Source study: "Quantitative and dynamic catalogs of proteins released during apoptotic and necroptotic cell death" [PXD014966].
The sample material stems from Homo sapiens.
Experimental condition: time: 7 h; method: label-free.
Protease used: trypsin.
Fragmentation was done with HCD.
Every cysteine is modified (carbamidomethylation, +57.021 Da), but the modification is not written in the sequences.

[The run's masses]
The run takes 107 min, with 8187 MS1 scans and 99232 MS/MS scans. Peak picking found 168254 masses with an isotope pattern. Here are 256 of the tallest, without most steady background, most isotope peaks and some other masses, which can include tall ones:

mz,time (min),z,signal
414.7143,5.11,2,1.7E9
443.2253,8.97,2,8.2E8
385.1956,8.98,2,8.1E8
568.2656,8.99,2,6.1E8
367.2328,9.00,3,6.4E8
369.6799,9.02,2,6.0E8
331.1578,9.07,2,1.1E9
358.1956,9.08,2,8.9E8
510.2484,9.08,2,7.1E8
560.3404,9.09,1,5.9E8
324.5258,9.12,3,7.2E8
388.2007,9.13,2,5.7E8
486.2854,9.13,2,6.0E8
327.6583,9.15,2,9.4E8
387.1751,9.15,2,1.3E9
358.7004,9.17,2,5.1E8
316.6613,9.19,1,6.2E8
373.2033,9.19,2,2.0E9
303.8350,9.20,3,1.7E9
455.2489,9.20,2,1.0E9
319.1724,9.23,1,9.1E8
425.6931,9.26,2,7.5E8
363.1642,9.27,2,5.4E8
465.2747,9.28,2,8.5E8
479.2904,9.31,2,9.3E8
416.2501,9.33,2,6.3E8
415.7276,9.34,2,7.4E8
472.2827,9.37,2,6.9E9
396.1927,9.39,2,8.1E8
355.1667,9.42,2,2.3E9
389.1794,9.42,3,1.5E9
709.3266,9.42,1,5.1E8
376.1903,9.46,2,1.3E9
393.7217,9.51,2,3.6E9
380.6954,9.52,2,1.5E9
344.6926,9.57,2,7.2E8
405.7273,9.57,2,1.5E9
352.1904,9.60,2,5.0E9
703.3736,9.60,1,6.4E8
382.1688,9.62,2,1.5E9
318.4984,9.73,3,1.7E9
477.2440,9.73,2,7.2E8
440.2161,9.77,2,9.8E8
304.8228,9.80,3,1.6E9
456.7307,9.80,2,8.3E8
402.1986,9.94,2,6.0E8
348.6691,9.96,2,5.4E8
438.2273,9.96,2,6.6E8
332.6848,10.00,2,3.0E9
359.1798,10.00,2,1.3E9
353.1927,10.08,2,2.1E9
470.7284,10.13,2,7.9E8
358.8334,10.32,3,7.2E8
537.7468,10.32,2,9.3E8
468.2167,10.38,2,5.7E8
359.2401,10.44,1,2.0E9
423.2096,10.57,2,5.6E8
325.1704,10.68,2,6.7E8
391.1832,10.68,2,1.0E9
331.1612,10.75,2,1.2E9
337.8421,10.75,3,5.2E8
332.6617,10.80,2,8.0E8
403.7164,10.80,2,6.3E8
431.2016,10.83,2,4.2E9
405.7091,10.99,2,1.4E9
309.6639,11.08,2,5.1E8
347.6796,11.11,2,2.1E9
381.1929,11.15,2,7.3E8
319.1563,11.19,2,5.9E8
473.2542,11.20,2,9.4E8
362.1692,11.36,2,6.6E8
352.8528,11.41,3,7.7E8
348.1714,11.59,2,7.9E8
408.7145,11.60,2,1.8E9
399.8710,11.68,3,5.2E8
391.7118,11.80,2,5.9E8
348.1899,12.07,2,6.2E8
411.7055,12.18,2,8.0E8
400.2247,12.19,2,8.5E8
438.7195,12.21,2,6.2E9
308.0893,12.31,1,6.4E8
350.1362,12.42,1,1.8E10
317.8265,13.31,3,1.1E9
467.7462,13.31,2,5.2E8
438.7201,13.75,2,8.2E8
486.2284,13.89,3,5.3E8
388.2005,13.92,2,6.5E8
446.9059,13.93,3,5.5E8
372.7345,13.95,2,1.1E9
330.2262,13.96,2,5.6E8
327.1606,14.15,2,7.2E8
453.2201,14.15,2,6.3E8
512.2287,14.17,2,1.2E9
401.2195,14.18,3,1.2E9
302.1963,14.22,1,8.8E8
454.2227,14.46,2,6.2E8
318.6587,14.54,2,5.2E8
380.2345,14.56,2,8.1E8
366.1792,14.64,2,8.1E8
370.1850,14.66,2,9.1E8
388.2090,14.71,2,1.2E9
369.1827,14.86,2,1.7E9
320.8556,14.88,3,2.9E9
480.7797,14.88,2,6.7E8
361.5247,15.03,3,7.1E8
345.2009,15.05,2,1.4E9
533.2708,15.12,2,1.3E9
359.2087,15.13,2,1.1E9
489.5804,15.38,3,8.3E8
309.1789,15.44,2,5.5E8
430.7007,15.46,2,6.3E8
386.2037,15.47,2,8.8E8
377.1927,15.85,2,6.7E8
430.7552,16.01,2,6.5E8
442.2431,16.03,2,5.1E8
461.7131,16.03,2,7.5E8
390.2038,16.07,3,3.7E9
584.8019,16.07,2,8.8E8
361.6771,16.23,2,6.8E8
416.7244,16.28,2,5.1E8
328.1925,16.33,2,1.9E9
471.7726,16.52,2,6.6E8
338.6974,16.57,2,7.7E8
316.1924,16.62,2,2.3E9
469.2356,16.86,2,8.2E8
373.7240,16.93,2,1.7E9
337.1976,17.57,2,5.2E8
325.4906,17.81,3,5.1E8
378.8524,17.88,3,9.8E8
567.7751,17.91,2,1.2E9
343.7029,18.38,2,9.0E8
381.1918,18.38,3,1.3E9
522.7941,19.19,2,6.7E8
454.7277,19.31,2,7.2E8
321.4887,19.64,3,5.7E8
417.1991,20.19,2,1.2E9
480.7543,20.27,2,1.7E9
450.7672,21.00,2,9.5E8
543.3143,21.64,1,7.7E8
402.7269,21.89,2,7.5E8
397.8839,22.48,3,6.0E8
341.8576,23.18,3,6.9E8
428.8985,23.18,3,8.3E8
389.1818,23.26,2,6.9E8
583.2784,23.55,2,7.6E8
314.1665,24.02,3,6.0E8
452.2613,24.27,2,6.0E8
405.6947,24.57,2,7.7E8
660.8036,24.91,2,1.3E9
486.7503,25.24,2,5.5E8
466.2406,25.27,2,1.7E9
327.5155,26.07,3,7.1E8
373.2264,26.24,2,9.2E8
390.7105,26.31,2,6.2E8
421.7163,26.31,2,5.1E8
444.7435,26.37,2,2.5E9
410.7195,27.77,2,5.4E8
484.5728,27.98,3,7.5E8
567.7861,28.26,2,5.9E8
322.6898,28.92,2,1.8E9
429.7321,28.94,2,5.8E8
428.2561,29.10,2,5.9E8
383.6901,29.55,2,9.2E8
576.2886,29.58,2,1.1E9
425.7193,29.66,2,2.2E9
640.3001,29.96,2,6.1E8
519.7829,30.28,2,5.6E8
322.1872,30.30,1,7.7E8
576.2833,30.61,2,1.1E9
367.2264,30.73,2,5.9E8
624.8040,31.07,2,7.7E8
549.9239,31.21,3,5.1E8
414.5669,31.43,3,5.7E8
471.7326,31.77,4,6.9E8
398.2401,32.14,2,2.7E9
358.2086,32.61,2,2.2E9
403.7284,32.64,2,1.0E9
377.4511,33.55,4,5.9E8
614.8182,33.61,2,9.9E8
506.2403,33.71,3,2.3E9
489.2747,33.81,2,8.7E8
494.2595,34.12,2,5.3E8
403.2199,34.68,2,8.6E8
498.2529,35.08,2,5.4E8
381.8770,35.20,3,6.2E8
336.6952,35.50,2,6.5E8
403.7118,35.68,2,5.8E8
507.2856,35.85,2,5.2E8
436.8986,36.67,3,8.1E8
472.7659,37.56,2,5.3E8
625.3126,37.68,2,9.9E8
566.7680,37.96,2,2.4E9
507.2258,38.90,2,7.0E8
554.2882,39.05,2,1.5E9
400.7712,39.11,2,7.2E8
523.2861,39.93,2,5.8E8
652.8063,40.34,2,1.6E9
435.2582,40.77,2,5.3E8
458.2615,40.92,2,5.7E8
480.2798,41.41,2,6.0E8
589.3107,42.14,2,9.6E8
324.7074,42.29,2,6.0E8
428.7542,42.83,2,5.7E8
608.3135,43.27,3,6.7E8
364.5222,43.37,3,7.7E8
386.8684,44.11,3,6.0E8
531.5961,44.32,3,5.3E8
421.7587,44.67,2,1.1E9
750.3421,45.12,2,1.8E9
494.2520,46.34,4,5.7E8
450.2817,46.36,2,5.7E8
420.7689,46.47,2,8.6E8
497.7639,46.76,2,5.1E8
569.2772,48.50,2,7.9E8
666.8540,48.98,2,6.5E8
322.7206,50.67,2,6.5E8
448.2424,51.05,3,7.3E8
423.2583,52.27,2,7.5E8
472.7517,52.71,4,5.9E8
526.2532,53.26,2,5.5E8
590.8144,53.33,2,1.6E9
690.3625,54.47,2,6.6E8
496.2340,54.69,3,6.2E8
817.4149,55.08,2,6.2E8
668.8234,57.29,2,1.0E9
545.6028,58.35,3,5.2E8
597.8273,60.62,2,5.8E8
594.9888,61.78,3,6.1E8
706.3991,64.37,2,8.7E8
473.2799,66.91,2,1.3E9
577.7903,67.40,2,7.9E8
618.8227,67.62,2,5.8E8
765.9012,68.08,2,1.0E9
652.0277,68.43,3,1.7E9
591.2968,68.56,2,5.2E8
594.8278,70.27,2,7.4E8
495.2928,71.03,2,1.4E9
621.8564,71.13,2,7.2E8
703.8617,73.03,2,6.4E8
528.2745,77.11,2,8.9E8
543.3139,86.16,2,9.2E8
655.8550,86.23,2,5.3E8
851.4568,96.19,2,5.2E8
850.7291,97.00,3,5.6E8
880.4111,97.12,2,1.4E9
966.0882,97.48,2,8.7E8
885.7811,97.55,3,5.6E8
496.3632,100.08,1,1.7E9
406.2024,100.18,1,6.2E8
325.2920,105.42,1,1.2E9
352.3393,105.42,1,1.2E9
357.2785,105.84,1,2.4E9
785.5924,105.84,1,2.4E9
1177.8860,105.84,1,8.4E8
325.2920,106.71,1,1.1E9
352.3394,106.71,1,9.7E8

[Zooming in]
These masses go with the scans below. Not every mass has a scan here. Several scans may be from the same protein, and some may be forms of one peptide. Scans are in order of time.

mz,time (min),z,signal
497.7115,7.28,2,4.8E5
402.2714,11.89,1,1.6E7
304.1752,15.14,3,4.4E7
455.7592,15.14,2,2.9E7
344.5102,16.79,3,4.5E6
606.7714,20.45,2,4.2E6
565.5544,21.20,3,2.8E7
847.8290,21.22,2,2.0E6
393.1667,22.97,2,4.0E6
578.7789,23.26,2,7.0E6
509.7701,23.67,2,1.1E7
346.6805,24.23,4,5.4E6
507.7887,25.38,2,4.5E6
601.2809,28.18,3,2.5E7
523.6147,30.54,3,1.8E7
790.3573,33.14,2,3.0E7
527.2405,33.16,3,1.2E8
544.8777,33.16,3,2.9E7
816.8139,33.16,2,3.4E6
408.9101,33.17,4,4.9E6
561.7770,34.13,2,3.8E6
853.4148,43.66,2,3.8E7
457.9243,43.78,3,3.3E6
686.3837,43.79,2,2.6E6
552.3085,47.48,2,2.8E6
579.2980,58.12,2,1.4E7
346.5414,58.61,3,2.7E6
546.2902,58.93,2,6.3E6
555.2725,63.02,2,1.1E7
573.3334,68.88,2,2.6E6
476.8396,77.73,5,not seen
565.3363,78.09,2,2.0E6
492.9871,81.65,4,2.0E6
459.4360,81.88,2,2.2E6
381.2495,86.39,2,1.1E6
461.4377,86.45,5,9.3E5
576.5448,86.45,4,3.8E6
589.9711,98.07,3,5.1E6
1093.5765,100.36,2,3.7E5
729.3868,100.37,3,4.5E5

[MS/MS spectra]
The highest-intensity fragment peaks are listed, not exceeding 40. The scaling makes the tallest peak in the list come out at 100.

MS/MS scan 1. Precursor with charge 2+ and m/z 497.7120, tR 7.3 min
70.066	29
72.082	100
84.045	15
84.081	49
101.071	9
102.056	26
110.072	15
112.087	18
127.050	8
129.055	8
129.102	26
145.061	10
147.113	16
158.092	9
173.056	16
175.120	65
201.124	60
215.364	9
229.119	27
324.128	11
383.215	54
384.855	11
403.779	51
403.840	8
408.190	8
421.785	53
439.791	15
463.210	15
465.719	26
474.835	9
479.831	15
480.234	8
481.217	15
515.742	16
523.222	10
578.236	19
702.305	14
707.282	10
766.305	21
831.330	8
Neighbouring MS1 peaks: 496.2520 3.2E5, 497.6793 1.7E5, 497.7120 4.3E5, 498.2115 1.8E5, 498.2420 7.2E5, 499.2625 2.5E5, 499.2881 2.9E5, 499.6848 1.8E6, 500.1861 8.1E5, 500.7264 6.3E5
Likeliest peptide: VENEDM[Oxidation]NK, near certain
Source protein: Septin-2 (SEPTIN2, Q15019)
Fragment matches:
- Imm-V, 72.082
- Imm-E-H2O, 84.045
- Imm-K-NH3, 84.081
- Imm-E, 102.056
- y(1)-H2O, 129.102
- y(1), 147.113
- a(2), 201.124
- b(2), 229.119
- y(3), 408.190
- y(4), 523.222
- y(6)-CH4SO, 702.305
- y(6), 766.305

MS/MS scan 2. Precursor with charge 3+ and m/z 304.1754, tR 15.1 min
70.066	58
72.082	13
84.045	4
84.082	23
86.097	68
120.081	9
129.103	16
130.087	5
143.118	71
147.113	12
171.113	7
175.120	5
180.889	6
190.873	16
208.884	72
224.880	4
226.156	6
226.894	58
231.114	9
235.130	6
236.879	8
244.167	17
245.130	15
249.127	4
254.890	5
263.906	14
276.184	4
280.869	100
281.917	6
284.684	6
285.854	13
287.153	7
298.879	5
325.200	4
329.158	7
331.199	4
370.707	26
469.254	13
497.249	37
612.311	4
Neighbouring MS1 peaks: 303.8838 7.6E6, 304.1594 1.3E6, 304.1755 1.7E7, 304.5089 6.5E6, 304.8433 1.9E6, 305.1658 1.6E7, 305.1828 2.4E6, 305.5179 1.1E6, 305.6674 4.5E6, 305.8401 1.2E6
Likeliest peptide: GLGDRPAPK, near certain
Source protein: ATPase family AAA domain-containing protein 3A (ATAD3A, Q9NVI7) (or a close relative)
Fragment matches:
- Imm-P, 70.066
- Imm-K-NH3, 84.082
- Imm-L/I, 86.097
- y(1)-H2O, 129.103
- y(1)-NH3, 130.087
- a(2), 143.118
- y(1), 147.113
- b(2), 171.113
- y(2)-H2O, 226.156
- y(2), 244.167
- y(5)++, 284.684
- internal-RPA, 325.200
- internal-GDR, 329.158
- y(7)++, 370.707

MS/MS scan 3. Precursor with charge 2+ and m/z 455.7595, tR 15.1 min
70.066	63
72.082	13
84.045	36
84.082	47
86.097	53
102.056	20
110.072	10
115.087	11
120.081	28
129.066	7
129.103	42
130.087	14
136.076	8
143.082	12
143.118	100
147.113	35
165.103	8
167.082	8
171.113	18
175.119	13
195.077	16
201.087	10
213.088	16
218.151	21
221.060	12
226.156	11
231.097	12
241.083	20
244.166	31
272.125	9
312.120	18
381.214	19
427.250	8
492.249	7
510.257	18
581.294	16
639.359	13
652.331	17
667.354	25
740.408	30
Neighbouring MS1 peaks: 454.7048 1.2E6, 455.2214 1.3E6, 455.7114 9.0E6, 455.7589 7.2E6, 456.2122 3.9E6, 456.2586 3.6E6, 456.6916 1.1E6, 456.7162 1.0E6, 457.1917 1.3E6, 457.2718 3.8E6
Same neutral mass as scan 2, at another charge and at about the same time. Shared peaks include that scan's b(2), y(1) and y(2).
Likeliest peptide: GLGDRPAPK, near certain
Source protein: ATPase family AAA domain-containing protein 3A (ATAD3A, Q9NVI7) (or a close relative)
Fragment matches:
- Imm-P, 70.066
- Imm-K-NH3, 84.082
- Imm-L/I, 86.097
- y(1)-H2O, 129.103
- y(1)-NH3, 130.087
- a(2), 143.118
- y(1), 147.113
- b(2), 171.113
- y(2)-H2O, 226.156
- y(2), 244.166
- y(8)++, 427.250
- a(7), 639.359
- b(7), 667.354
- y(7), 740.408
Likely also present: EEAAEYAK [z=2] - y(2) 218.151, y(3) 381.214, y(4) 510.257, y(5) 581.294, y(6) 652.331

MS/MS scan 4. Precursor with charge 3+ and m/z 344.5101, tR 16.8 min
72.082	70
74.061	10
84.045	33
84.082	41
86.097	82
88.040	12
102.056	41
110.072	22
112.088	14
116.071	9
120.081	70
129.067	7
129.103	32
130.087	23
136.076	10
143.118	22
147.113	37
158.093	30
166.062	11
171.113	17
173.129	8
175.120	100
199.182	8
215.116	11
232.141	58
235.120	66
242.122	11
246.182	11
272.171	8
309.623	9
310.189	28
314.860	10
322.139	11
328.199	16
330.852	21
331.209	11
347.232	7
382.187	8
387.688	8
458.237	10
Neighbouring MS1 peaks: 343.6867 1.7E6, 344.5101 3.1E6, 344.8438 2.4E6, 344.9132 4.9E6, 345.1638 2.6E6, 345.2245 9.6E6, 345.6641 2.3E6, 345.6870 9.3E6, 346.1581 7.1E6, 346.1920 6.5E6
Likeliest peptide: PHFESSTVK, very likely
Source protein: Band 4.1-like protein 3 (EPB41L3, Q9Y2J2)
Fragment matches:
- Imm-V, 72.082
- y(1)++, 74.061
- Imm-E-H2O, 84.045
- Imm-K-NH3, 84.082
- Imm-E, 102.056
- Imm-H, 110.072
- Imm-F, 120.081
- y(1)-H2O, 129.103
- y(1)-NH3, 130.087
- y(1), 147.113
- b(2), 235.120
- y(2), 246.182
- y(3), 347.232
- b(3), 382.187

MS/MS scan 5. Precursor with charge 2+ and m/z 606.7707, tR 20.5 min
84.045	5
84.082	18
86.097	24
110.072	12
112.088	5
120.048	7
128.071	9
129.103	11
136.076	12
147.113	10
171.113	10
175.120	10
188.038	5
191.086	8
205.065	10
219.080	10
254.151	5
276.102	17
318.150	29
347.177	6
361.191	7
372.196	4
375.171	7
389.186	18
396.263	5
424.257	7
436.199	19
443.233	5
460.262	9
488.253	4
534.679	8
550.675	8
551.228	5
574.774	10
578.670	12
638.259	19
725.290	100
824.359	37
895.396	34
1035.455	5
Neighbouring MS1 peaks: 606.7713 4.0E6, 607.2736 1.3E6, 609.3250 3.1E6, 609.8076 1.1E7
Likeliest peptide: LGM[Oxidation]AVSSDTCR, near certain
Source protein: COMM domain-containing protein 6 (COMMD6, Q7Z4G1)
Fragment matches:
- Imm-L/I, 86.097
- Imm-R-NH3, 112.088
- b(2), 171.113
- y(1), 175.120
- internal-M[Oxidation]A-CO, 191.086
- internal-GM[Oxidation], 205.065
- internal-M[Oxidation]A, 219.080
- b(3)-CH4SO, 254.151
- internal-GM[Oxidation]A, 276.102
- b(3), 318.150
- a(4), 361.191
- internal-GM[Oxidation]AV, 375.171
- b(4), 389.186
- b(5)-CH4SO, 424.257
- y(3), 436.199
- a(5), 460.262
- b(5), 488.253
- y(4), 551.228
- prec-CH4SO++, 574.774
- y(5), 638.259
- y(6), 725.290
- y(7), 824.359
- y(8), 895.396
- y(10)-CH4SO, 1035.455

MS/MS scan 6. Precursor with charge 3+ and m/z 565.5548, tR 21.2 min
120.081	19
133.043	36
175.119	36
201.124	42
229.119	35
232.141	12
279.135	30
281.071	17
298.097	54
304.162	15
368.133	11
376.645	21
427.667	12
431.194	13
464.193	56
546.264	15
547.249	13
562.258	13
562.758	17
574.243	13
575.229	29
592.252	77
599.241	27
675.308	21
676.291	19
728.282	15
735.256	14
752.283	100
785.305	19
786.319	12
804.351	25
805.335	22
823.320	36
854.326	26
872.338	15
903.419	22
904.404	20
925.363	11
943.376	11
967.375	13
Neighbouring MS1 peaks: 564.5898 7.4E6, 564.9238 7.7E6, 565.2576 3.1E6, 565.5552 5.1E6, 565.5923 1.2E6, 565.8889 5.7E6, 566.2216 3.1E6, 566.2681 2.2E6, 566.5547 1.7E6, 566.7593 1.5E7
Likeliest peptide: CHPGFEGSACQCER, near certain
Source protein: Integrin beta-2 (ITGB2, P05107)
Fragment matches:
- Imm-F, 120.081
- a(1), 133.043
- y(1), 175.119
- b(2), 298.097
- y(2), 304.162
- y(5)-NH3++, 368.133
- y(5)++, 376.645
- b(8)-H2O++, 427.667
- internal-PGFE, 431.194
- y(3), 464.193
- y(4)-H2O, 574.243
- y(4)-NH3, 575.229
- y(4), 592.252
- b(5), 599.241
- b(6), 728.282
- y(5)-NH3, 735.256
- y(5), 752.283
- b(7), 785.305
- y(6), 823.320
- b(8)-H2O, 854.326
- b(8), 872.338
- b(9)-H2O, 925.363
- b(9), 943.376
- y(8), 967.375

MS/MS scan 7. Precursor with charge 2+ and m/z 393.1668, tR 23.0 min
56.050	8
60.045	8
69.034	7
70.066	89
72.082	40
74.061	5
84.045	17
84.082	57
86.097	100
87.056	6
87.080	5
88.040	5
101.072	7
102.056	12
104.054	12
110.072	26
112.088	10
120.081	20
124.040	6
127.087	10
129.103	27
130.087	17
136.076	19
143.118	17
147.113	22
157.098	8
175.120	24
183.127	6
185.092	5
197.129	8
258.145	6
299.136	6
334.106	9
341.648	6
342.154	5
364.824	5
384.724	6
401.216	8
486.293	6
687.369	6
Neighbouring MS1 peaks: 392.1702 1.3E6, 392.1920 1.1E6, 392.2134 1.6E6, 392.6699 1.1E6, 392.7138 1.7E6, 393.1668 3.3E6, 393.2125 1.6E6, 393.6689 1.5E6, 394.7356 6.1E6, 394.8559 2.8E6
Likeliest peptide: unknown

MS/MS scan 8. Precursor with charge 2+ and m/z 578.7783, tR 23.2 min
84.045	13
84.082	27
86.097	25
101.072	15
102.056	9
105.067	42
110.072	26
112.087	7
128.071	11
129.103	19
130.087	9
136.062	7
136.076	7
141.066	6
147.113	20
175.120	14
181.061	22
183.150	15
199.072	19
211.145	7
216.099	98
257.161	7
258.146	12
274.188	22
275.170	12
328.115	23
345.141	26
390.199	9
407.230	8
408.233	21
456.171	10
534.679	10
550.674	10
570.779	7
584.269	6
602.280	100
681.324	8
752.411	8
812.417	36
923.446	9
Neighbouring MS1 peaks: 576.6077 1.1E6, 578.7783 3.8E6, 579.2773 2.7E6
Likeliest peptide: SQEPIPDDQK, near certain
Source protein: Protein LYRIC (MTDH, Q86UE4)
Fragment matches:
- Imm-E-H2O, 84.045
- Imm-K-NH3, 84.082
- Imm-L/I, 86.097
- Imm-Q, 101.072
- Imm-E, 102.056
- y(1)-H2O, 129.103
- y(1)-NH3, 130.087
- y(1), 147.113
- internal-PI-CO, 183.150
- b(2)-NH3, 199.072
- internal-PI, 211.145
- b(2), 216.099
- y(2)-H2O, 257.161
- y(2)-NH3, 258.146
- y(2), 275.170
- b(3)-NH3, 328.115
- b(3), 345.141
- y(3), 390.199
- internal-PDDQ, 456.171
- y(5)-H2O, 584.269
- y(5), 602.280
- y(7), 812.417
- y(8)-H2O, 923.446

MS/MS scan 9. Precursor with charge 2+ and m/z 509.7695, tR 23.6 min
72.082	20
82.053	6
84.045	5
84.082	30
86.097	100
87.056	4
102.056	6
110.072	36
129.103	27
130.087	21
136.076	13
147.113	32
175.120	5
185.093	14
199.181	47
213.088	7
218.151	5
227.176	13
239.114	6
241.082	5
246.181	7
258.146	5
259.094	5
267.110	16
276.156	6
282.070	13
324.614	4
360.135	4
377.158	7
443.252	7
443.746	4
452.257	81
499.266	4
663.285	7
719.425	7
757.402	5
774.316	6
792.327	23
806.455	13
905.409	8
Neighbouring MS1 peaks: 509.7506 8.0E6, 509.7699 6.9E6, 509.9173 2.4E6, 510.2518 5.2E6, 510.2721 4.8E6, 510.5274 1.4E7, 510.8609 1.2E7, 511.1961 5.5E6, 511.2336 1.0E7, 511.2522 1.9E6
Likeliest peptide: DPSFRPTAK, near certain
Source protein: Serine/threonine-protein kinase 26 (STK26, Q9P289)
Fragment matches:
- Imm-K-NH3, 84.082
- y(1)-H2O, 129.103
- y(1)-NH3, 130.087
- y(1), 147.113
- a(2), 185.093
- b(2), 213.088
- y(2), 218.151
- y(8)-H2O++, 443.252
- y(8)-NH3++, 443.746
- y(8)++, 452.257
- y(6), 719.425
- y(7), 806.455

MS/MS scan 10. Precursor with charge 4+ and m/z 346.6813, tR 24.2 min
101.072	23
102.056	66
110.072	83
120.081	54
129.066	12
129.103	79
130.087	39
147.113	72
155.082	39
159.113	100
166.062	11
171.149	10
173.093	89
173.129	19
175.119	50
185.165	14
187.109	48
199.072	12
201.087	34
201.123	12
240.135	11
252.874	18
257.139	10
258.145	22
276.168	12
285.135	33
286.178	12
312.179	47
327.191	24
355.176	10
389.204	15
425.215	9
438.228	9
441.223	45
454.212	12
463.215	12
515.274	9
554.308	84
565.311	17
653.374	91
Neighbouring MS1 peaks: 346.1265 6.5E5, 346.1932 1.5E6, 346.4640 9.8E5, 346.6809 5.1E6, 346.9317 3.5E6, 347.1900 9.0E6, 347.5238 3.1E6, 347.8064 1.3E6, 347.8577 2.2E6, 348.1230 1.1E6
Likeliest peptide: TPNFPSSVLFM[Oxidation]K, very likely
Source protein: Myoferlin (MYOF, Q9NZM1)
Fragment matches:
- Imm-F, 120.081
- y(1)-H2O, 129.103
- y(1)-NH3, 130.087
- y(1), 147.113
- y(5)++, 327.191
- y(3), 441.223
- y(4), 554.308
- y(5), 653.374

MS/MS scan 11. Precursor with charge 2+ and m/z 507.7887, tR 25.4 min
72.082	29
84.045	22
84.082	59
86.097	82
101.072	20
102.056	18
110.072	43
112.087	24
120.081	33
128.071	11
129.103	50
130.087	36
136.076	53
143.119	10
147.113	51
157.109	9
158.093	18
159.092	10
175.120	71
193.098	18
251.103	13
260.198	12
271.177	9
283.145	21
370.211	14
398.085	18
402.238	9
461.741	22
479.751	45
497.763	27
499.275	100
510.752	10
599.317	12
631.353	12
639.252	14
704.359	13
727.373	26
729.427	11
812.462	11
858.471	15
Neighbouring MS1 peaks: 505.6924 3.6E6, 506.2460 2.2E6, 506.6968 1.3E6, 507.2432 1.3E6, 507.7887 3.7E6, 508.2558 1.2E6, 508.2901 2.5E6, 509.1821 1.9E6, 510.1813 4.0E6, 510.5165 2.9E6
Likeliest peptide: REELAQIR, near certain
Source protein: NEDD8 ultimate buster 1 (NUB1, Q9Y5A7)
Fragment matches:
- Imm-E-H2O, 84.045
- Imm-L/I, 86.097
- Imm-Q, 101.072
- Imm-E, 102.056
- Imm-R-NH3, 112.087
- y(1)-H2O, 157.109
- y(1)-NH3, 158.093
- y(1), 175.120
- y(2)-NH3, 271.177
- prec-NH3++, 499.275
- b(5), 599.317
- b(6), 727.373
- y(6), 729.427
- y(7), 858.471

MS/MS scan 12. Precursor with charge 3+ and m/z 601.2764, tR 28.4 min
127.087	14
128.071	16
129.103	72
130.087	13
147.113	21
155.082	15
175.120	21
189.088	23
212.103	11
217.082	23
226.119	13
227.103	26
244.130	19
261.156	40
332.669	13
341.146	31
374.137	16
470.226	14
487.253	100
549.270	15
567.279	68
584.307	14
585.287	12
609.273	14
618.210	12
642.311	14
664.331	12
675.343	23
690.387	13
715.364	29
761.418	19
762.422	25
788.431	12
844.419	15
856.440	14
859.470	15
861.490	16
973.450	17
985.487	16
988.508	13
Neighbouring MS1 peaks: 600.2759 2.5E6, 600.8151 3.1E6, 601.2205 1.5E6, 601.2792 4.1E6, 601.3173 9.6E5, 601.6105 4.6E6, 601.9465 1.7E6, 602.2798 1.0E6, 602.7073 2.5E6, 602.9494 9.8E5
Likeliest peptide: ETKPEPM[Oxidation]EEDLPENK, near certain
Source protein: Stress-induced-phosphoprotein 1 (STIP1, P31948)
Fragment matches:
- y(1)-H2O, 129.103
- y(1)-NH3, 130.087
- y(1), 147.113
- internal-PE, 227.103
- y(4)++, 244.130
- y(2), 261.156
- b(6)-H2O++, 332.669
- internal-PEN, 341.146
- internal-EPM[Oxidation], 374.137
- y(4)-NH3, 470.226
- y(4), 487.253
- b(5)-H2O, 567.279
- b(5), 585.287
- y(10)++, 609.273
- internal-PM[Oxidation]EED, 618.210
- b(6)-H2O, 664.331
- y(6), 715.364
- y(8), 973.450

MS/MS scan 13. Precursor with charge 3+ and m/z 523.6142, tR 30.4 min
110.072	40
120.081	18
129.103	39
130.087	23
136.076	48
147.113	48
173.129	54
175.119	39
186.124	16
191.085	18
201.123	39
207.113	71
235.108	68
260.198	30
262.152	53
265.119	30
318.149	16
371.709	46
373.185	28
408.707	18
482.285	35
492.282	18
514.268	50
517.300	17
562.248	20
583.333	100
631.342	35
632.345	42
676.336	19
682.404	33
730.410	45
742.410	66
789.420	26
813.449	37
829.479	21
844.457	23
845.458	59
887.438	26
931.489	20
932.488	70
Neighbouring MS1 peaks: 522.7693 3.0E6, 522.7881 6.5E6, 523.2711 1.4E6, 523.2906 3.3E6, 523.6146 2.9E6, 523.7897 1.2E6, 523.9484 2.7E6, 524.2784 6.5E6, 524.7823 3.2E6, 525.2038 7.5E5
Likeliest peptide: PIHQGPDAAVTGHIR, very likely
Source protein: Coatomer subunit beta (COPB1, P53618)
Fragment matches:
- Imm-H, 110.072
- y(1), 175.119
- b(7)++, 373.185
- b(8)++, 408.707
- y(4), 482.285
- y(5), 583.333
- y(6), 682.404
- b(9), 887.438

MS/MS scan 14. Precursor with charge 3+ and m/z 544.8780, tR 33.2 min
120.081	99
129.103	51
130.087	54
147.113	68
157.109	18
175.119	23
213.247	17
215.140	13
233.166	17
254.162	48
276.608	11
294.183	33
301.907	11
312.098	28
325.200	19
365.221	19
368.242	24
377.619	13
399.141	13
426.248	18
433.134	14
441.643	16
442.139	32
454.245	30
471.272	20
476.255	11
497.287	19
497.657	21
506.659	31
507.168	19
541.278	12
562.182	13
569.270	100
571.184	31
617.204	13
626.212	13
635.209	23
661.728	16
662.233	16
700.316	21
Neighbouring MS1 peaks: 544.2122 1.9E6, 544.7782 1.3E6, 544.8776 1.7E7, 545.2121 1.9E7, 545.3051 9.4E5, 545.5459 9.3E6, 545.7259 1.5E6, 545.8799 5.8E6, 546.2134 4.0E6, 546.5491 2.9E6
Likeliest peptide: RPAEDMEEEQAFK and an iron(III) ion in place of three protons (+52.911 Da), position not fixed by the fragments, very likely
Source protein: Heterogeneous nuclear ribonucleoprotein K (HNRNPK, P61978)
Fragment matches:
- Imm-F, 120.081
- y(1)-H2O, 129.103
- y(1)-NH3, 130.087
- y(1), 147.113
- b(2), 254.162
- y(2), 294.183
- b(3), 325.200
- y(3), 365.221
- a(4), 426.248
- b(7)++, 441.643
- b(4), 454.245
- y(4)-NH3, 476.255
- a(5), 541.278
- b(5), 569.270
- b(6), 700.316

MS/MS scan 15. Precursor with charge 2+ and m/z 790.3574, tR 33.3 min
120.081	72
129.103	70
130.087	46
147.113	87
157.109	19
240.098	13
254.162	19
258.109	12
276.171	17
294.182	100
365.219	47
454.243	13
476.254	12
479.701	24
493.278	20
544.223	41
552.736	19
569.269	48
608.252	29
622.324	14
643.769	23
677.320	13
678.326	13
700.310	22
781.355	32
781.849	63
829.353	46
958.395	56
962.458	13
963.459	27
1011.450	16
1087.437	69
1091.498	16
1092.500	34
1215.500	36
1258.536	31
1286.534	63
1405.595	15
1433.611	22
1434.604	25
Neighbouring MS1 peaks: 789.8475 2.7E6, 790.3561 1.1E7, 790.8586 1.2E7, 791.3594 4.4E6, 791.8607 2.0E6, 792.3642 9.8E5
Relative to scan 14, the neutral mass is about 52.91 Da lighter. The peaks in common include scan 14's b(2), b(4), b(5), b(6), y(1), y(2) and y(3).
Likeliest peptide: RPAEDMEEEQAFK, near certain
Source protein: Heterogeneous nuclear ribonucleoprotein K (HNRNPK, P61978)
Fragment matches:
- Imm-F, 120.081
- y(1)-H2O, 129.103
- y(1)-NH3, 130.087
- y(1), 147.113
- internal-EQ-H2O, 240.098
- b(2), 254.162
- internal-EQ, 258.109
- y(2)-H2O, 276.171
- y(2), 294.182
- y(3), 365.219
- b(4), 454.243
- y(4)-NH3, 476.254
- b(8)++, 479.701
- y(4), 493.278
- b(9)++, 544.223
- b(5), 569.269
- b(10)++, 608.252
- y(5), 622.324
- b(11)++, 643.769
- b(6), 700.310
- prec-H2O++, 781.355
- prec-NH3++, 781.849
- b(7), 829.353
- b(8), 958.395
- y(8), 1011.450
- b(9), 1087.437
- b(10), 1215.500
- a(11), 1258.536
- b(11), 1286.534
- y(12)-H2O, 1405.595
- b(12), 1433.611
- b(12) iso1, 1434.604

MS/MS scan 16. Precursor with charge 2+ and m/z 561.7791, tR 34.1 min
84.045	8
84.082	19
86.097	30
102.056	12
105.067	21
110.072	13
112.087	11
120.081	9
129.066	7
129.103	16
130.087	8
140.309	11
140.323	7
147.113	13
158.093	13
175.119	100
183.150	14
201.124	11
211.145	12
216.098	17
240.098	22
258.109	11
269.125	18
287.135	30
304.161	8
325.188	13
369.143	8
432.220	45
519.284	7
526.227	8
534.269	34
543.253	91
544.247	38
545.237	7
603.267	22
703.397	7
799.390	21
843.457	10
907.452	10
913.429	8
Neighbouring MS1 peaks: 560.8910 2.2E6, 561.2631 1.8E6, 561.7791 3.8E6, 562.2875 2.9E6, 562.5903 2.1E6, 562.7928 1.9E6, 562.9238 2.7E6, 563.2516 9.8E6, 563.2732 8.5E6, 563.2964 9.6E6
Likeliest peptide: SQGM[Oxidation]ALSLGDK, very likely
Source protein: Coatomer subunit beta (COPB1, P53618)
Fragment matches:
- Imm-Q-NH3, 84.045
- Imm-K-NH3, 84.082
- Imm-L/I, 86.097
- y(1)-H2O, 129.103
- y(1)-NH3, 130.087
- y(1), 147.113
- b(2), 216.098
- y(5), 519.284
- y(7), 703.397
- y(9)-CH4SO, 843.457
- y(9), 907.452

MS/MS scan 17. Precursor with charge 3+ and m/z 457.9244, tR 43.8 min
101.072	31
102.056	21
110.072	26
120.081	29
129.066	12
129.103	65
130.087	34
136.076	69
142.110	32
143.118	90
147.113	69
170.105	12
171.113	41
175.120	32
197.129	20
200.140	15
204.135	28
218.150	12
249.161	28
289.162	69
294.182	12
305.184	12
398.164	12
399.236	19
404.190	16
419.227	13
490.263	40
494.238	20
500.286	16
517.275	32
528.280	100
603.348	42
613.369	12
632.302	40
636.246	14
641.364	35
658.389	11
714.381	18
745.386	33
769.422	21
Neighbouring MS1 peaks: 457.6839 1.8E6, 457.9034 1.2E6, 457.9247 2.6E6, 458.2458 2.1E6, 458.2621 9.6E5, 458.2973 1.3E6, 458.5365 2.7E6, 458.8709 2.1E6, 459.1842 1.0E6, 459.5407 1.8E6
Likeliest peptide: RLEELQLANSAK, near certain
Source protein: Myotubularin (MTM1, Q13496)
Fragment matches:
- Imm-Q, 101.072
- Imm-E, 102.056
- y(1)-H2O, 129.103
- y(1)-NH3, 130.087
- y(1), 147.113
- y(2)-H2O, 200.140
- y(2), 218.150
- y(3), 305.184
- b(3), 399.236
- y(4), 419.227
- y(5), 490.263
- a(4), 500.286
- b(4), 528.280
- y(6), 603.348
- a(5), 613.369
- b(5), 641.364
- y(7)-NH3, 714.381
- b(6), 769.422

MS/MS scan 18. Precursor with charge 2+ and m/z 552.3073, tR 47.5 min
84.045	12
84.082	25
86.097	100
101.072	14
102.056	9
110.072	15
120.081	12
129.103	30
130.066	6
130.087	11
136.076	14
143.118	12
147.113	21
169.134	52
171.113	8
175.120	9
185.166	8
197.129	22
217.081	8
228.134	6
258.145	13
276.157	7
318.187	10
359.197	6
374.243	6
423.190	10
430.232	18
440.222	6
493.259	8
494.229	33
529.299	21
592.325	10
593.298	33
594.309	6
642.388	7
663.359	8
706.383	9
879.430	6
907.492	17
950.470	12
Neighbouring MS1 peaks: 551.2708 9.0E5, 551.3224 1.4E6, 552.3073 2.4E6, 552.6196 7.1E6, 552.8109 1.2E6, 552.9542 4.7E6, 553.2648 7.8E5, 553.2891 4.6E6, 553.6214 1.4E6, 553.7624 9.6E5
Likeliest peptide: PVYELQVQK, toss-up
Source protein: Sialic acid-binding Ig-like lectin 5 (SIGLEC5, O15389) (or a close relative), if the peptide is right
Fragment matches:
- Imm-E-H2O, 84.045
- Imm-K-NH3, 84.082
- Imm-L/I, 86.097
- Imm-Q, 101.072
- Imm-E, 102.056
- y(1)-H2O, 129.103
- y(1)-NH3, 130.087
- Imm-Y, 136.076
- y(1), 147.113
- a(2), 169.134
- b(2), 197.129
- internal-QV, 228.134
- y(2)-NH3, 258.145
- y(3), 374.243
- y(7), 907.492

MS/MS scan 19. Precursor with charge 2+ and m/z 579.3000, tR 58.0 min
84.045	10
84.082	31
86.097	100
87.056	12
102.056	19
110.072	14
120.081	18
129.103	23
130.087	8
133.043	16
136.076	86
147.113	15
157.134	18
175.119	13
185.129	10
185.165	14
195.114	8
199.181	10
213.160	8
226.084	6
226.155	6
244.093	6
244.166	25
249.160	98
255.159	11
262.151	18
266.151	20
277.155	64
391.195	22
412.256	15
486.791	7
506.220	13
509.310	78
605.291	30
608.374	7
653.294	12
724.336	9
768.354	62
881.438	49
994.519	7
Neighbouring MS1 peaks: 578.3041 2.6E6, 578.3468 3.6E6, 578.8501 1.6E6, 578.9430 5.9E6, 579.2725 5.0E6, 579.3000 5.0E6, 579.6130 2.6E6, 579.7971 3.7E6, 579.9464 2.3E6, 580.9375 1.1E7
Likeliest peptide: YLIYVDESR, very likely
Source protein: Integrin beta-2 (ITGB2, P05107)
Fragment matches:
- Imm-E-H2O, 84.045
- Imm-L/I, 86.097
- Imm-E, 102.056
- Imm-Y, 136.076
- y(1), 175.119
- a(2), 249.160
- y(2), 262.151
- b(2), 277.155
- y(3), 391.195
- y(4), 506.220
- y(5), 605.291
- y(6), 768.354
- y(7), 881.438
- y(8), 994.519

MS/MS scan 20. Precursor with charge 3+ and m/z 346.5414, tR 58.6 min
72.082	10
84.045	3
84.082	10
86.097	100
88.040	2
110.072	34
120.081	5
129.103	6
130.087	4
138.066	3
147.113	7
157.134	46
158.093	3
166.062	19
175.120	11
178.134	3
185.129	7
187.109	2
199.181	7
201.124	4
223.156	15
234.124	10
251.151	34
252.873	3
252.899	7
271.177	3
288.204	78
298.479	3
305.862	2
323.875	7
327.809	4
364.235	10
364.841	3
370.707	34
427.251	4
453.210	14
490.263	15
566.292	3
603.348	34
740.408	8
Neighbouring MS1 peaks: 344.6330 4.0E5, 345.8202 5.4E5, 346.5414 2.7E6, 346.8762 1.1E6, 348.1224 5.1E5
Likeliest peptide: ALIHLSDLR, near certain
Source protein: Integrin beta-2 (ITGB2, P05107)
Fragment matches:
- Imm-L/I, 86.097
- Imm-D, 88.040
- Imm-H, 110.072
- a(2), 157.134
- y(1)-NH3, 158.093
- y(1), 175.120
- b(2), 185.129
- internal-LS, 201.124
- internal-IH-CO, 223.156
- internal-IH, 251.151
- y(2)-NH3, 271.177
- y(2), 288.204
- internal-LIH, 364.235
- y(6)++, 370.707
- y(7)++, 427.251
- internal-HLSD, 453.210
- y(4), 490.263
- y(5), 603.348
- y(6), 740.408

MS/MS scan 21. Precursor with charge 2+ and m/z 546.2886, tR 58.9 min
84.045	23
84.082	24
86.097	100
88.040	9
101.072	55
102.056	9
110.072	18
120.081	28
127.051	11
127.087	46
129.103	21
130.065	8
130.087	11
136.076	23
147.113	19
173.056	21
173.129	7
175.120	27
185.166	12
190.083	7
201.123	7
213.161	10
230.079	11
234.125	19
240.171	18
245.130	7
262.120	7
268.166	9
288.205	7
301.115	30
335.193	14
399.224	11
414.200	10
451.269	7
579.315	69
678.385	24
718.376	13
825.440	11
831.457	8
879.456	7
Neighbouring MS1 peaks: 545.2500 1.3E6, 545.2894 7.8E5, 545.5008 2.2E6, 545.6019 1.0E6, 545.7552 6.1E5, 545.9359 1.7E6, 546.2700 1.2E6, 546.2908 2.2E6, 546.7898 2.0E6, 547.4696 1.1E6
Likeliest peptide: GDQLVPFSTK, near certain
Source protein: Transmembrane protein 43 (TMEM43, Q9BTV4)
Fragment matches:
- Imm-Q-NH3, 84.045
- Imm-K-NH3, 84.082
- Imm-L/I, 86.097
- Imm-D, 88.040
- Imm-Q, 101.072
- Imm-F, 120.081
- y(1)-H2O, 129.103
- y(1)-NH3, 130.087
- y(1), 147.113
- b(2), 173.056
- internal-LV-CO, 185.166
- internal-LV, 213.161
- internal-PF, 245.130
- b(3), 301.115
- y(3), 335.193
- b(4), 414.200
- y(5), 579.315
- y(6), 678.385

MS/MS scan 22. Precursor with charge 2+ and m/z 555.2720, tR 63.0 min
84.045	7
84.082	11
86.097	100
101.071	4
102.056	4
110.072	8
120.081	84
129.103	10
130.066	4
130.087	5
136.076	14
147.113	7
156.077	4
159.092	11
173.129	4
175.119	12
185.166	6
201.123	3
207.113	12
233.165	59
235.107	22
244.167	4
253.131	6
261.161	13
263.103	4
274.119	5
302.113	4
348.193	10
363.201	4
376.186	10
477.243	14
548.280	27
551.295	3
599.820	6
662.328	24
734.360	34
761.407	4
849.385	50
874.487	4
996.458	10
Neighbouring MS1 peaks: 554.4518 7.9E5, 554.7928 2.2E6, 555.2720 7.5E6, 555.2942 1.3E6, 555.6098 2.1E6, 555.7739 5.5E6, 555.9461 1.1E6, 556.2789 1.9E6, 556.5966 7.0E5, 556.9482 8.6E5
Likeliest peptide: LFDWANTSR, near certain
Source protein: ATPase family AAA domain-containing protein 3A (ATAD3A, Q9NVI7) (or a close relative)
Fragment matches:
- Imm-L/I, 86.097
- Imm-F, 120.081
- Imm-W, 159.092
- y(1), 175.119
- a(2), 233.165
- internal-FD-CO, 235.107
- b(2), 261.161
- internal-FD, 263.103
- internal-DW-CO, 274.119
- internal-DW, 302.113
- a(3), 348.193
- y(3), 363.201
- b(3), 376.186
- y(4), 477.243
- y(5), 548.280
- y(6), 734.360
- y(7), 849.385
- y(8), 996.458

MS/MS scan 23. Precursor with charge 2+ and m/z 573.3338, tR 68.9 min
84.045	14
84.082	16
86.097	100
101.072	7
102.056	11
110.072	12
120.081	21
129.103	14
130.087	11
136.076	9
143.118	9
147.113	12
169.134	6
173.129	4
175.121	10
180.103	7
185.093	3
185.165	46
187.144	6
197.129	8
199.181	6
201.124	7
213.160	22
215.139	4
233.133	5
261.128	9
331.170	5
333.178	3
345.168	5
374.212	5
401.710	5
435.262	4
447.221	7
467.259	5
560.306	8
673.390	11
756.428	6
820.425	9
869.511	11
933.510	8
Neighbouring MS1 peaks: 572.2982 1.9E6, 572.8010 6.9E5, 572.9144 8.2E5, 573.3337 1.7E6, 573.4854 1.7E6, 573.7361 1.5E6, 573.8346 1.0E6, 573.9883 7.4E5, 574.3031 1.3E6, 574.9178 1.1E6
Likeliest peptide: VIIM[Oxidation]ILNGEK, near certain
Source protein: Coatomer subunit beta (COPB1, P53618)
Fragment matches:
- Imm-E-H2O, 84.045
- Imm-K-NH3, 84.082
- Imm-L/I, 86.097
- Imm-E, 102.056
- y(1)-H2O, 129.103
- y(1)-NH3, 130.087
- y(1), 147.113
- a(2), 185.165
- b(2), 213.160
- internal-IM[Oxidation]-CO, 233.133
- internal-IM[Oxidation], 261.128
- y(3), 333.178
- internal-IIM[Oxidation], 374.212
- y(7)-H2O++, 401.710
- y(8)-CH4SO++, 435.262
- y(4), 447.221
- y(8)++, 467.259
- y(5), 560.306
- y(6), 673.390
- y(7)-CH4SO, 756.428
- y(7), 820.425
- y(8)-CH4SO, 869.511
- y(8), 933.510

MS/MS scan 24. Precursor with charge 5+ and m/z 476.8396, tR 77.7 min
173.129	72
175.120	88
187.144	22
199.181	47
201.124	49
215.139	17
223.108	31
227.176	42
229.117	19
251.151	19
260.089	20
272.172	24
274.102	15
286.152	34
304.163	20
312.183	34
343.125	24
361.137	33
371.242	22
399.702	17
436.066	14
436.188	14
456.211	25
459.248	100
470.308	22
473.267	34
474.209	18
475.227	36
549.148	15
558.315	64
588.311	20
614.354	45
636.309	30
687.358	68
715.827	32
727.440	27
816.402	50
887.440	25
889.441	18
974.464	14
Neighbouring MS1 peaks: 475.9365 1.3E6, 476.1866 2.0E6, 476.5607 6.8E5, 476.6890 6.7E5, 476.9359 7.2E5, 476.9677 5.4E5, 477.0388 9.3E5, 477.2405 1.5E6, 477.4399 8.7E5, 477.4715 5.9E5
Likeliest peptide: SGDTLLLLHHGDFSAEEVFHR, near certain
Source protein: Transmembrane protein 43 (TMEM43, Q9BTV4)
Fragment matches:
- y(1), 175.120
- internal-TL-CO, 187.144
- internal-LL-CO, 199.181
- internal-EV-CO, 201.124
- internal-TL, 215.139
- internal-LL, 227.176
- internal-EV, 229.117
- internal-LH, 251.151
- b(3), 260.089
- internal-GDT, 274.102
- y(2), 312.183
- b(4)-H2O, 343.125
- b(4), 361.137
- y(6)-H2O++, 399.702
- b(5)-H2O, 456.211
- y(3), 459.248
- y(4), 558.315
- y(5), 687.358
- y(12)++, 715.827
- y(6), 816.402
- y(7), 887.440
- y(8), 974.464

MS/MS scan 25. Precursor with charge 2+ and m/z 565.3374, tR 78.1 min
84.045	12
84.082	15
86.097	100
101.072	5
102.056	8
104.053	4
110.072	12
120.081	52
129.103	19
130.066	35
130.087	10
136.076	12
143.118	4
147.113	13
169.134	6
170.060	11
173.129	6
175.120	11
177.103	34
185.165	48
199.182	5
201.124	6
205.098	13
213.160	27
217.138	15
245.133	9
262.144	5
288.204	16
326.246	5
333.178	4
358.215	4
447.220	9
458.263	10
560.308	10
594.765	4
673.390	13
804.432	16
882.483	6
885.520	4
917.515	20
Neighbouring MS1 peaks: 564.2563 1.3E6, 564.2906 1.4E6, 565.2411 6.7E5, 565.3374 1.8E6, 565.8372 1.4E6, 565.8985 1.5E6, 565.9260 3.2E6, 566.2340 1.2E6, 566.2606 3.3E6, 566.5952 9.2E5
Against scan 23, this peptide measures about 15.99 Da lighter. Shared peaks include scan 23's b(2), y(1), y(3), y(4), y(5) and y(6). Moved by the same mass: that scan's y(7) to 804.432, y(8) to 917.515.
Likeliest peptide: VIIMILNGEK, near certain
Source protein: Coatomer subunit beta (COPB1, P53618)
Fragment matches:
- Imm-E-H2O, 84.045
- Imm-K-NH3, 84.082
- Imm-L/I, 86.097
- Imm-E, 102.056
- Imm-M, 104.053
- y(1)-H2O, 129.103
- y(1)-NH3, 130.087
- y(1), 147.113
- a(2), 185.165
- b(2), 213.160
- internal-IM-CO, 217.138
- internal-IM, 245.133
- b(3), 326.246
- y(3), 333.178
- internal-IIM, 358.215
- y(4), 447.220
- y(5), 560.308
- y(6), 673.390
- y(7), 804.432
- y(8), 917.515

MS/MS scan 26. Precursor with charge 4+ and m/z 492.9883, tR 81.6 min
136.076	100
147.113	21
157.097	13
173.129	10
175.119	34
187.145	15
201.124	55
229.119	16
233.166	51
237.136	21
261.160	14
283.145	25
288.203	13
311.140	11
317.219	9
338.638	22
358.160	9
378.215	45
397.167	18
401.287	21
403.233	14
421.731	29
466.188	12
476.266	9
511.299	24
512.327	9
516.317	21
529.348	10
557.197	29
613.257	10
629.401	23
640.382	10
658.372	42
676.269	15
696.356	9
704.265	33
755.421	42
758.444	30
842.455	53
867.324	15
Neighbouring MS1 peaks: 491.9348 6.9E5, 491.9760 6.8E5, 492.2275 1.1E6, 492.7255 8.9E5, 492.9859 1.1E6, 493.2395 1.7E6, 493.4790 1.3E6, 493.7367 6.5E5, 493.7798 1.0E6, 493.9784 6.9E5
Likeliest peptide: VHCCFYFISPFGHGLK, near certain
Source protein: Septin-2 (SEPTIN2, Q15019)
Fragment matches:
- Imm-Y, 136.076
- y(1), 147.113
- internal-IS-CO, 173.129
- internal-IS, 201.124
- internal-FI-CO, 233.166
- b(2), 237.136
- internal-FI, 261.160
- internal-FY-CO, 283.145
- internal-FY, 311.140
- y(3), 317.219
- y(7)++, 378.215
- b(3), 397.167
- y(8)++, 421.731
- y(5), 511.299
- b(4), 557.197
- y(6), 658.372
- a(5), 676.269
- b(5), 704.265
- y(7), 755.421
- y(8), 842.455
- b(6), 867.324

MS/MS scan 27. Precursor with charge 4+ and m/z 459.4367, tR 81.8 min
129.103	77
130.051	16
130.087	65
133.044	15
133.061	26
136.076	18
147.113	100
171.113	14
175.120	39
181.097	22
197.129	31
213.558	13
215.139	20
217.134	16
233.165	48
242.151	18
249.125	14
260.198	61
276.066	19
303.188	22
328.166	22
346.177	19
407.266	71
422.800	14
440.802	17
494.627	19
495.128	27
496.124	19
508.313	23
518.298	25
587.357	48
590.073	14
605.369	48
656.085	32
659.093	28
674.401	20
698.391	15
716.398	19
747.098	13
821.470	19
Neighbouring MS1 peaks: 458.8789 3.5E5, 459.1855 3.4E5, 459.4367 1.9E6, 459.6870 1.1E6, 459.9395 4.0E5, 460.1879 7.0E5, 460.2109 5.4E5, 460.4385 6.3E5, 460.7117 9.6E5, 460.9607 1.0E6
Likeliest peptide: DCEECIQLEPTFIK + an iron(III) ion in place of three protons (+52.911 Da) (site open), very likely
Source protein: Stress-induced-phosphoprotein 1 (STIP1, P31948)
Fragment matches:
- y(1)-H2O, 129.103
- y(1)-NH3, 130.087
- Imm-C(cam), 133.044
- y(1), 147.113
- internal-IQ, 242.151
- internal-TF, 249.125
- y(2), 260.198
- b(2), 276.066
- y(5)++, 303.188
- internal-PTF-H2O, 328.166
- internal-PTF, 346.177
- y(3), 407.266
- y(4), 508.313
- y(5)-H2O, 587.357
- y(5), 605.369
- y(6)-H2O, 716.398
- b(5), 747.098

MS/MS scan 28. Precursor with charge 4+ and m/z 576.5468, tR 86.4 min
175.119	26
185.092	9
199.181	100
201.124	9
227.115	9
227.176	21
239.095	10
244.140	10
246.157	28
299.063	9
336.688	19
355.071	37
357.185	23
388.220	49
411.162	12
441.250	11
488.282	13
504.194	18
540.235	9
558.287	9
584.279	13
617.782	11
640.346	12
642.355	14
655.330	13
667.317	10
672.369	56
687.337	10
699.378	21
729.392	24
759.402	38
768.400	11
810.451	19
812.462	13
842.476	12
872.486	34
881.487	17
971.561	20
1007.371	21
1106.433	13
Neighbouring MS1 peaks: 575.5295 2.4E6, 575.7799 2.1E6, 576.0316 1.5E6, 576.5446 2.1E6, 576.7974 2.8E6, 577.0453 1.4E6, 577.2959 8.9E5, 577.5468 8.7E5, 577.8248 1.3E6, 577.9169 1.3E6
Likeliest peptide: LLSRPQDALEGVVLSPSLEAR, carrying an iron(III) ion in place of three protons (+52.911 Da) at an undetermined site, very likely
Source protein: ATPase family AAA domain-containing protein 3A (ATAD3A, Q9NVI7)
Fragment matches:
- y(1), 175.119
- internal-SP, 185.092
- a(2), 199.181
- internal-LS, 201.124
- b(2), 227.176
- internal-SR, 244.140
- y(2), 246.157
- y(6)++, 336.688
- b(8)++, 441.250
- y(4), 488.282
- y(5)-NH3, 558.287
- y(6), 672.369
- y(7), 759.402
- b(7), 810.451
- y(8), 872.486
- b(8), 881.487
- y(9), 971.561

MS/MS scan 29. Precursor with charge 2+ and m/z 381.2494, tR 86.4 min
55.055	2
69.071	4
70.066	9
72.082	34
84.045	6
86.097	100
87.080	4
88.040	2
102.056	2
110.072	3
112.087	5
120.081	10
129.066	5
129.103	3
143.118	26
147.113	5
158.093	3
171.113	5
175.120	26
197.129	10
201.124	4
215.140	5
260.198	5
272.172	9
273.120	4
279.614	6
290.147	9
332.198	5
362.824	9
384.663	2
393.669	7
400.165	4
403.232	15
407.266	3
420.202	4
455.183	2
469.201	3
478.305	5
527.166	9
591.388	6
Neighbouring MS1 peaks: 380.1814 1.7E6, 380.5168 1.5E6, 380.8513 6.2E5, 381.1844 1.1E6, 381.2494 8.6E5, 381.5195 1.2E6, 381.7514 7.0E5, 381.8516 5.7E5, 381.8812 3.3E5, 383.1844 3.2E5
Likeliest peptide: GLLAFLK, near certain
Source protein: 1-acyl-sn-glycerol-3-phosphate acyltransferase gamma (AGPAT3, Q9NRZ7)
Fragment matches:
- Imm-L/I, 86.097
- Imm-F, 120.081
- y(1)-H2O, 129.103
- a(2), 143.118
- y(1), 147.113
- b(2), 171.113
- y(2), 260.198
- internal-LAF, 332.198
- y(3), 407.266
- y(4), 478.305
- y(5), 591.388

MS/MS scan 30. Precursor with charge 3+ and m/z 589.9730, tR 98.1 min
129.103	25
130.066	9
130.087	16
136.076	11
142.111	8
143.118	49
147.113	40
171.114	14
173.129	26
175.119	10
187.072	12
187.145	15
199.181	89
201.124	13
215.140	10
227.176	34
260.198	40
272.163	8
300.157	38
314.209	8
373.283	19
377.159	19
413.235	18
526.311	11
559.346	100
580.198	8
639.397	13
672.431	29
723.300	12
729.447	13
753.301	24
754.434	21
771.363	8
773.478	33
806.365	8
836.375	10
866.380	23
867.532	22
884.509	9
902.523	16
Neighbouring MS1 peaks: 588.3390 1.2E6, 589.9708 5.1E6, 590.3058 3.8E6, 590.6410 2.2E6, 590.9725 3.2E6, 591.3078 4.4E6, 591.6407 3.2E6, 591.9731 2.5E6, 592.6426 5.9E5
Likeliest peptide: ILSISADIETIGEILK plus an iron(III) ion in place of three protons (+52.911 Da), site not determined, very likely
Source protein: Heterogeneous nuclear ribonucleoprotein K (HNRNPK, P61978)
Fragment matches:
- y(1)-H2O, 129.103
- y(1)-NH3, 130.087
- internal-IG-CO, 143.118
- y(1), 147.113
- internal-IG, 171.114
- internal-LS-CO, 173.129
- internal-GE, 187.072
- y(3)++, 187.145
- a(2), 199.181
- internal-LS, 201.124
- internal-TI, 215.140
- b(2), 227.176
- y(2), 260.198
- internal-ISA, 272.163
- internal-IGE, 300.157
- b(3), 314.209
- y(3), 373.283
- y(5), 559.346
- y(6), 672.431
- b(7), 753.301
- y(14)++, 771.363
- y(7), 773.478
- b(8), 866.380
- y(8)-H2O, 884.509
- y(8), 902.523

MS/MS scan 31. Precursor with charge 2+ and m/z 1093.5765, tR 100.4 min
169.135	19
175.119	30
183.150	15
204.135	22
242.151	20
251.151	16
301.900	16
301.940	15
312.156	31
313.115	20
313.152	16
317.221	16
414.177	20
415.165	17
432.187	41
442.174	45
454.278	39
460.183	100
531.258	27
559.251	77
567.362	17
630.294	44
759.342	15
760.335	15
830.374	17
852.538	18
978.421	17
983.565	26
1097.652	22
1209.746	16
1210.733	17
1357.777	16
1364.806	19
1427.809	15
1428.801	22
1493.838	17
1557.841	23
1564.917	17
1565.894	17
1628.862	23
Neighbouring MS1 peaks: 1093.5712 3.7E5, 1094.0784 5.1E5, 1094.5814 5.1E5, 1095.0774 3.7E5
Likeliest peptide: [Gln->pyro-Glu]-QNSFVAEAM[Oxidation]LLMATILHLGK, near certain
Source protein: Coatomer subunit beta (COPB1, P53618)
Fragment matches:
- y(2), 204.135
- internal-LH, 251.151
- b(3), 313.115
- y(3), 317.221
- a(4), 432.187
- b(4)-H2O, 442.174
- y(4), 454.278
- b(4), 460.183
- a(5), 531.258
- b(5), 559.251
- y(5), 567.362
- b(6), 630.294
- b(7), 759.342
- b(8), 830.374
- y(8), 852.538
- y(9), 983.565
- y(11), 1209.746
- y(13), 1427.809
- y(13) iso1, 1428.801

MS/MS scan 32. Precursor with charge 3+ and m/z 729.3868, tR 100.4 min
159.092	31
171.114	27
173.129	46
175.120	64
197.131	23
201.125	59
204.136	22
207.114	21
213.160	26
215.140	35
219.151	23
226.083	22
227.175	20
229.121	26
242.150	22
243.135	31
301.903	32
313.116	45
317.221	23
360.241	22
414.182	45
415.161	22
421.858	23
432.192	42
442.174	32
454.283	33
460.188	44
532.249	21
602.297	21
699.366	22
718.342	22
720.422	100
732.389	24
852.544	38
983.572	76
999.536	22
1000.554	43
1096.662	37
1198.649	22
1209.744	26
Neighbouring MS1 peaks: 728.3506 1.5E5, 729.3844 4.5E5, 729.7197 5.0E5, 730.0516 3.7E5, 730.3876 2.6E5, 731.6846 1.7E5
The same neutral mass as scan 31, at another charge and at about the same time. Shared peaks include scan 31's b(3), b(4), y(2), y(3), y(4), y(8), y(9) and y(11).
Likeliest peptide: [Gln->pyro-Glu]-QNSFVAEAM[Oxidation]LLMATILHLGK, near certain
Source protein: Coatomer subunit beta (COPB1, P53618)
Fragment matches:
- y(2), 204.136
- b(2), 226.083
- b(3), 313.116
- y(3), 317.221
- a(4), 432.192
- b(4)-H2O, 442.174
- y(4), 454.283
- b(4), 460.188
- y(8), 852.544
- y(9), 983.572
- y(10), 1096.662
- y(11), 1209.744

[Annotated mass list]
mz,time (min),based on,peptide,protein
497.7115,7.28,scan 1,VENEDM[Oxidation]NK,SEPTIN2
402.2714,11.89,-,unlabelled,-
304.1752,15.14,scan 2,GLGDRPAPK,ATAD3A (or a close relative)
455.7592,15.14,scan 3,GLGDRPAPK,ATAD3A (or a close relative)
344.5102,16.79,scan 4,PHFESSTVK,EPB41L3
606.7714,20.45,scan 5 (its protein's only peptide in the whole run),LGM[Oxidation]AVSSDTCR,COMMD6 (rests on one peptide)
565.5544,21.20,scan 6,CHPGFEGSACQCER,ITGB2
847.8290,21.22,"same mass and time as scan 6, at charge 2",CHPGFEGSACQCER,ITGB2
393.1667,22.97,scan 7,unlabelled,-
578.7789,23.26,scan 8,SQEPIPDDQK,MTDH
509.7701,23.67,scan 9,DPSFRPTAK,STK26
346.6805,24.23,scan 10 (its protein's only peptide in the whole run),TPNFPSSVLFM[Oxidation]K,MYOF (rests on one peptide)
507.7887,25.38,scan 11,REELAQIR,NUB1
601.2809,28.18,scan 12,ETKPEPM[Oxidation]EEDLPENK,STIP1
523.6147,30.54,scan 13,PIHQGPDAAVTGHIR,COPB1
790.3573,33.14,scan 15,RPAEDMEEEQAFK,HNRNPK
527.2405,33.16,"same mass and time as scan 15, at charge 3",RPAEDMEEEQAFK,HNRNPK
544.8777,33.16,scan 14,"RPAEDMEEEQAFK plus an iron(III) ion in place of three protons (+52.911 Da), site not determined",HNRNPK
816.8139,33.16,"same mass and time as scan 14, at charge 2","RPAEDMEEEQAFK, carrying an iron(III) ion in place of three protons (+52.911 Da) at an undetermined site",HNRNPK
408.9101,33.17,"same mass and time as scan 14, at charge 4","RPAEDMEEEQAFK, carrying an iron(III) ion in place of three protons (+52.911 Da) at an undetermined site",HNRNPK
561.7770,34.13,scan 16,SQGM[Oxidation]ALSLGDK,COPB1
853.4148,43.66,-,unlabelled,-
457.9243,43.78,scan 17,RLEELQLANSAK,MTM1
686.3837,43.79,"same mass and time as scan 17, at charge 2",RLEELQLANSAK,MTM1
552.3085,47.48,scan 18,PVYELQVQK (only a guess),"SIGLEC5 (or a close relative), if the peptide is right"
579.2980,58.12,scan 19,YLIYVDESR,ITGB2
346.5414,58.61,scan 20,ALIHLSDLR,ITGB2
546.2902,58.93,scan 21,GDQLVPFSTK,TMEM43
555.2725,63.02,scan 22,LFDWANTSR,ATAD3A (or a close relative)
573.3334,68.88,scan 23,VIIM[Oxidation]ILNGEK,COPB1
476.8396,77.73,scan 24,SGDTLLLLHHGDFSAEEVFHR,TMEM43
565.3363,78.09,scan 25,VIIMILNGEK,COPB1
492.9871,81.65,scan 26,VHCCFYFISPFGHGLK,SEPTIN2
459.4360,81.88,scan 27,DCEECIQLEPTFIK with an iron(III) ion in place of three protons (+52.911 Da) (unlocalised),STIP1
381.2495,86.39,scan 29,GLLAFLK,AGPAT3
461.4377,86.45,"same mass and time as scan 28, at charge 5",LLSRPQDALEGVVLSPSLEAR with an iron(III) ion in place of three protons (+52.911 Da); the site is not settled,ATAD3A
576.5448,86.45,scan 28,"LLSRPQDALEGVVLSPSLEAR and an iron(III) ion in place of three protons (+52.911 Da), position not fixed by the fragments",ATAD3A
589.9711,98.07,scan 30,"ILSISADIETIGEILK plus an iron(III) ion in place of three protons (+52.911 Da), site not determined",HNRNPK
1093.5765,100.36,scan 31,[Gln->pyro-Glu]-QNSFVAEAM[Oxidation]LLMATILHLGK,COPB1
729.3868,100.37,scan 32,[Gln->pyro-Glu]-QNSFVAEAM[Oxidation]LLMATILHLGK,COPB1

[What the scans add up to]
- Scans 1 and 26: 2 peptides of Septin-2 (SEPTIN2, Q15019). These scans cover residues 146-161 and 311-318 of its 361 residues.
- Scans 2, 3, 22 and 28: 3 peptides of ATPase family AAA domain-containing protein 3A (ATAD3A, Q9NVI7). These scans cover residues 36-44, 307-327 and 395-403 of its 586 residues. 2 of the peptides could also come from a close relative.
- Scans 6, 19 and 20: 3 peptides of Integrin beta-2 (ITGB2, P05107). These scans cover residues 564-577, 685-693 and 725-733 of its 769 residues.
- Scans 12 and 27: 2 peptides of Stress-induced-phosphoprotein 1 (STIP1, P31948). These scans cover residues 208-222 and 416-429 of its 543 residues.
- Scans 13, 16, 23, 25, 31 and 32: 4 peptides of Coatomer subunit beta (COPB1, P53618). These scans cover residues 45-54, 578-597, 914-928 and 933-943 of its 953 residues.
- Scans 14, 15 and 30: 2 peptides of Heterogeneous nuclear ribonucleoprotein K (HNRNPK, P61978). These scans cover residues 22-34 and 87-102 of its 463 residues.
- Scans 21 and 24: 2 peptides of Transmembrane protein 43 (TMEM43, Q9BTV4). These scans cover residues 269-299 of its 400 residues.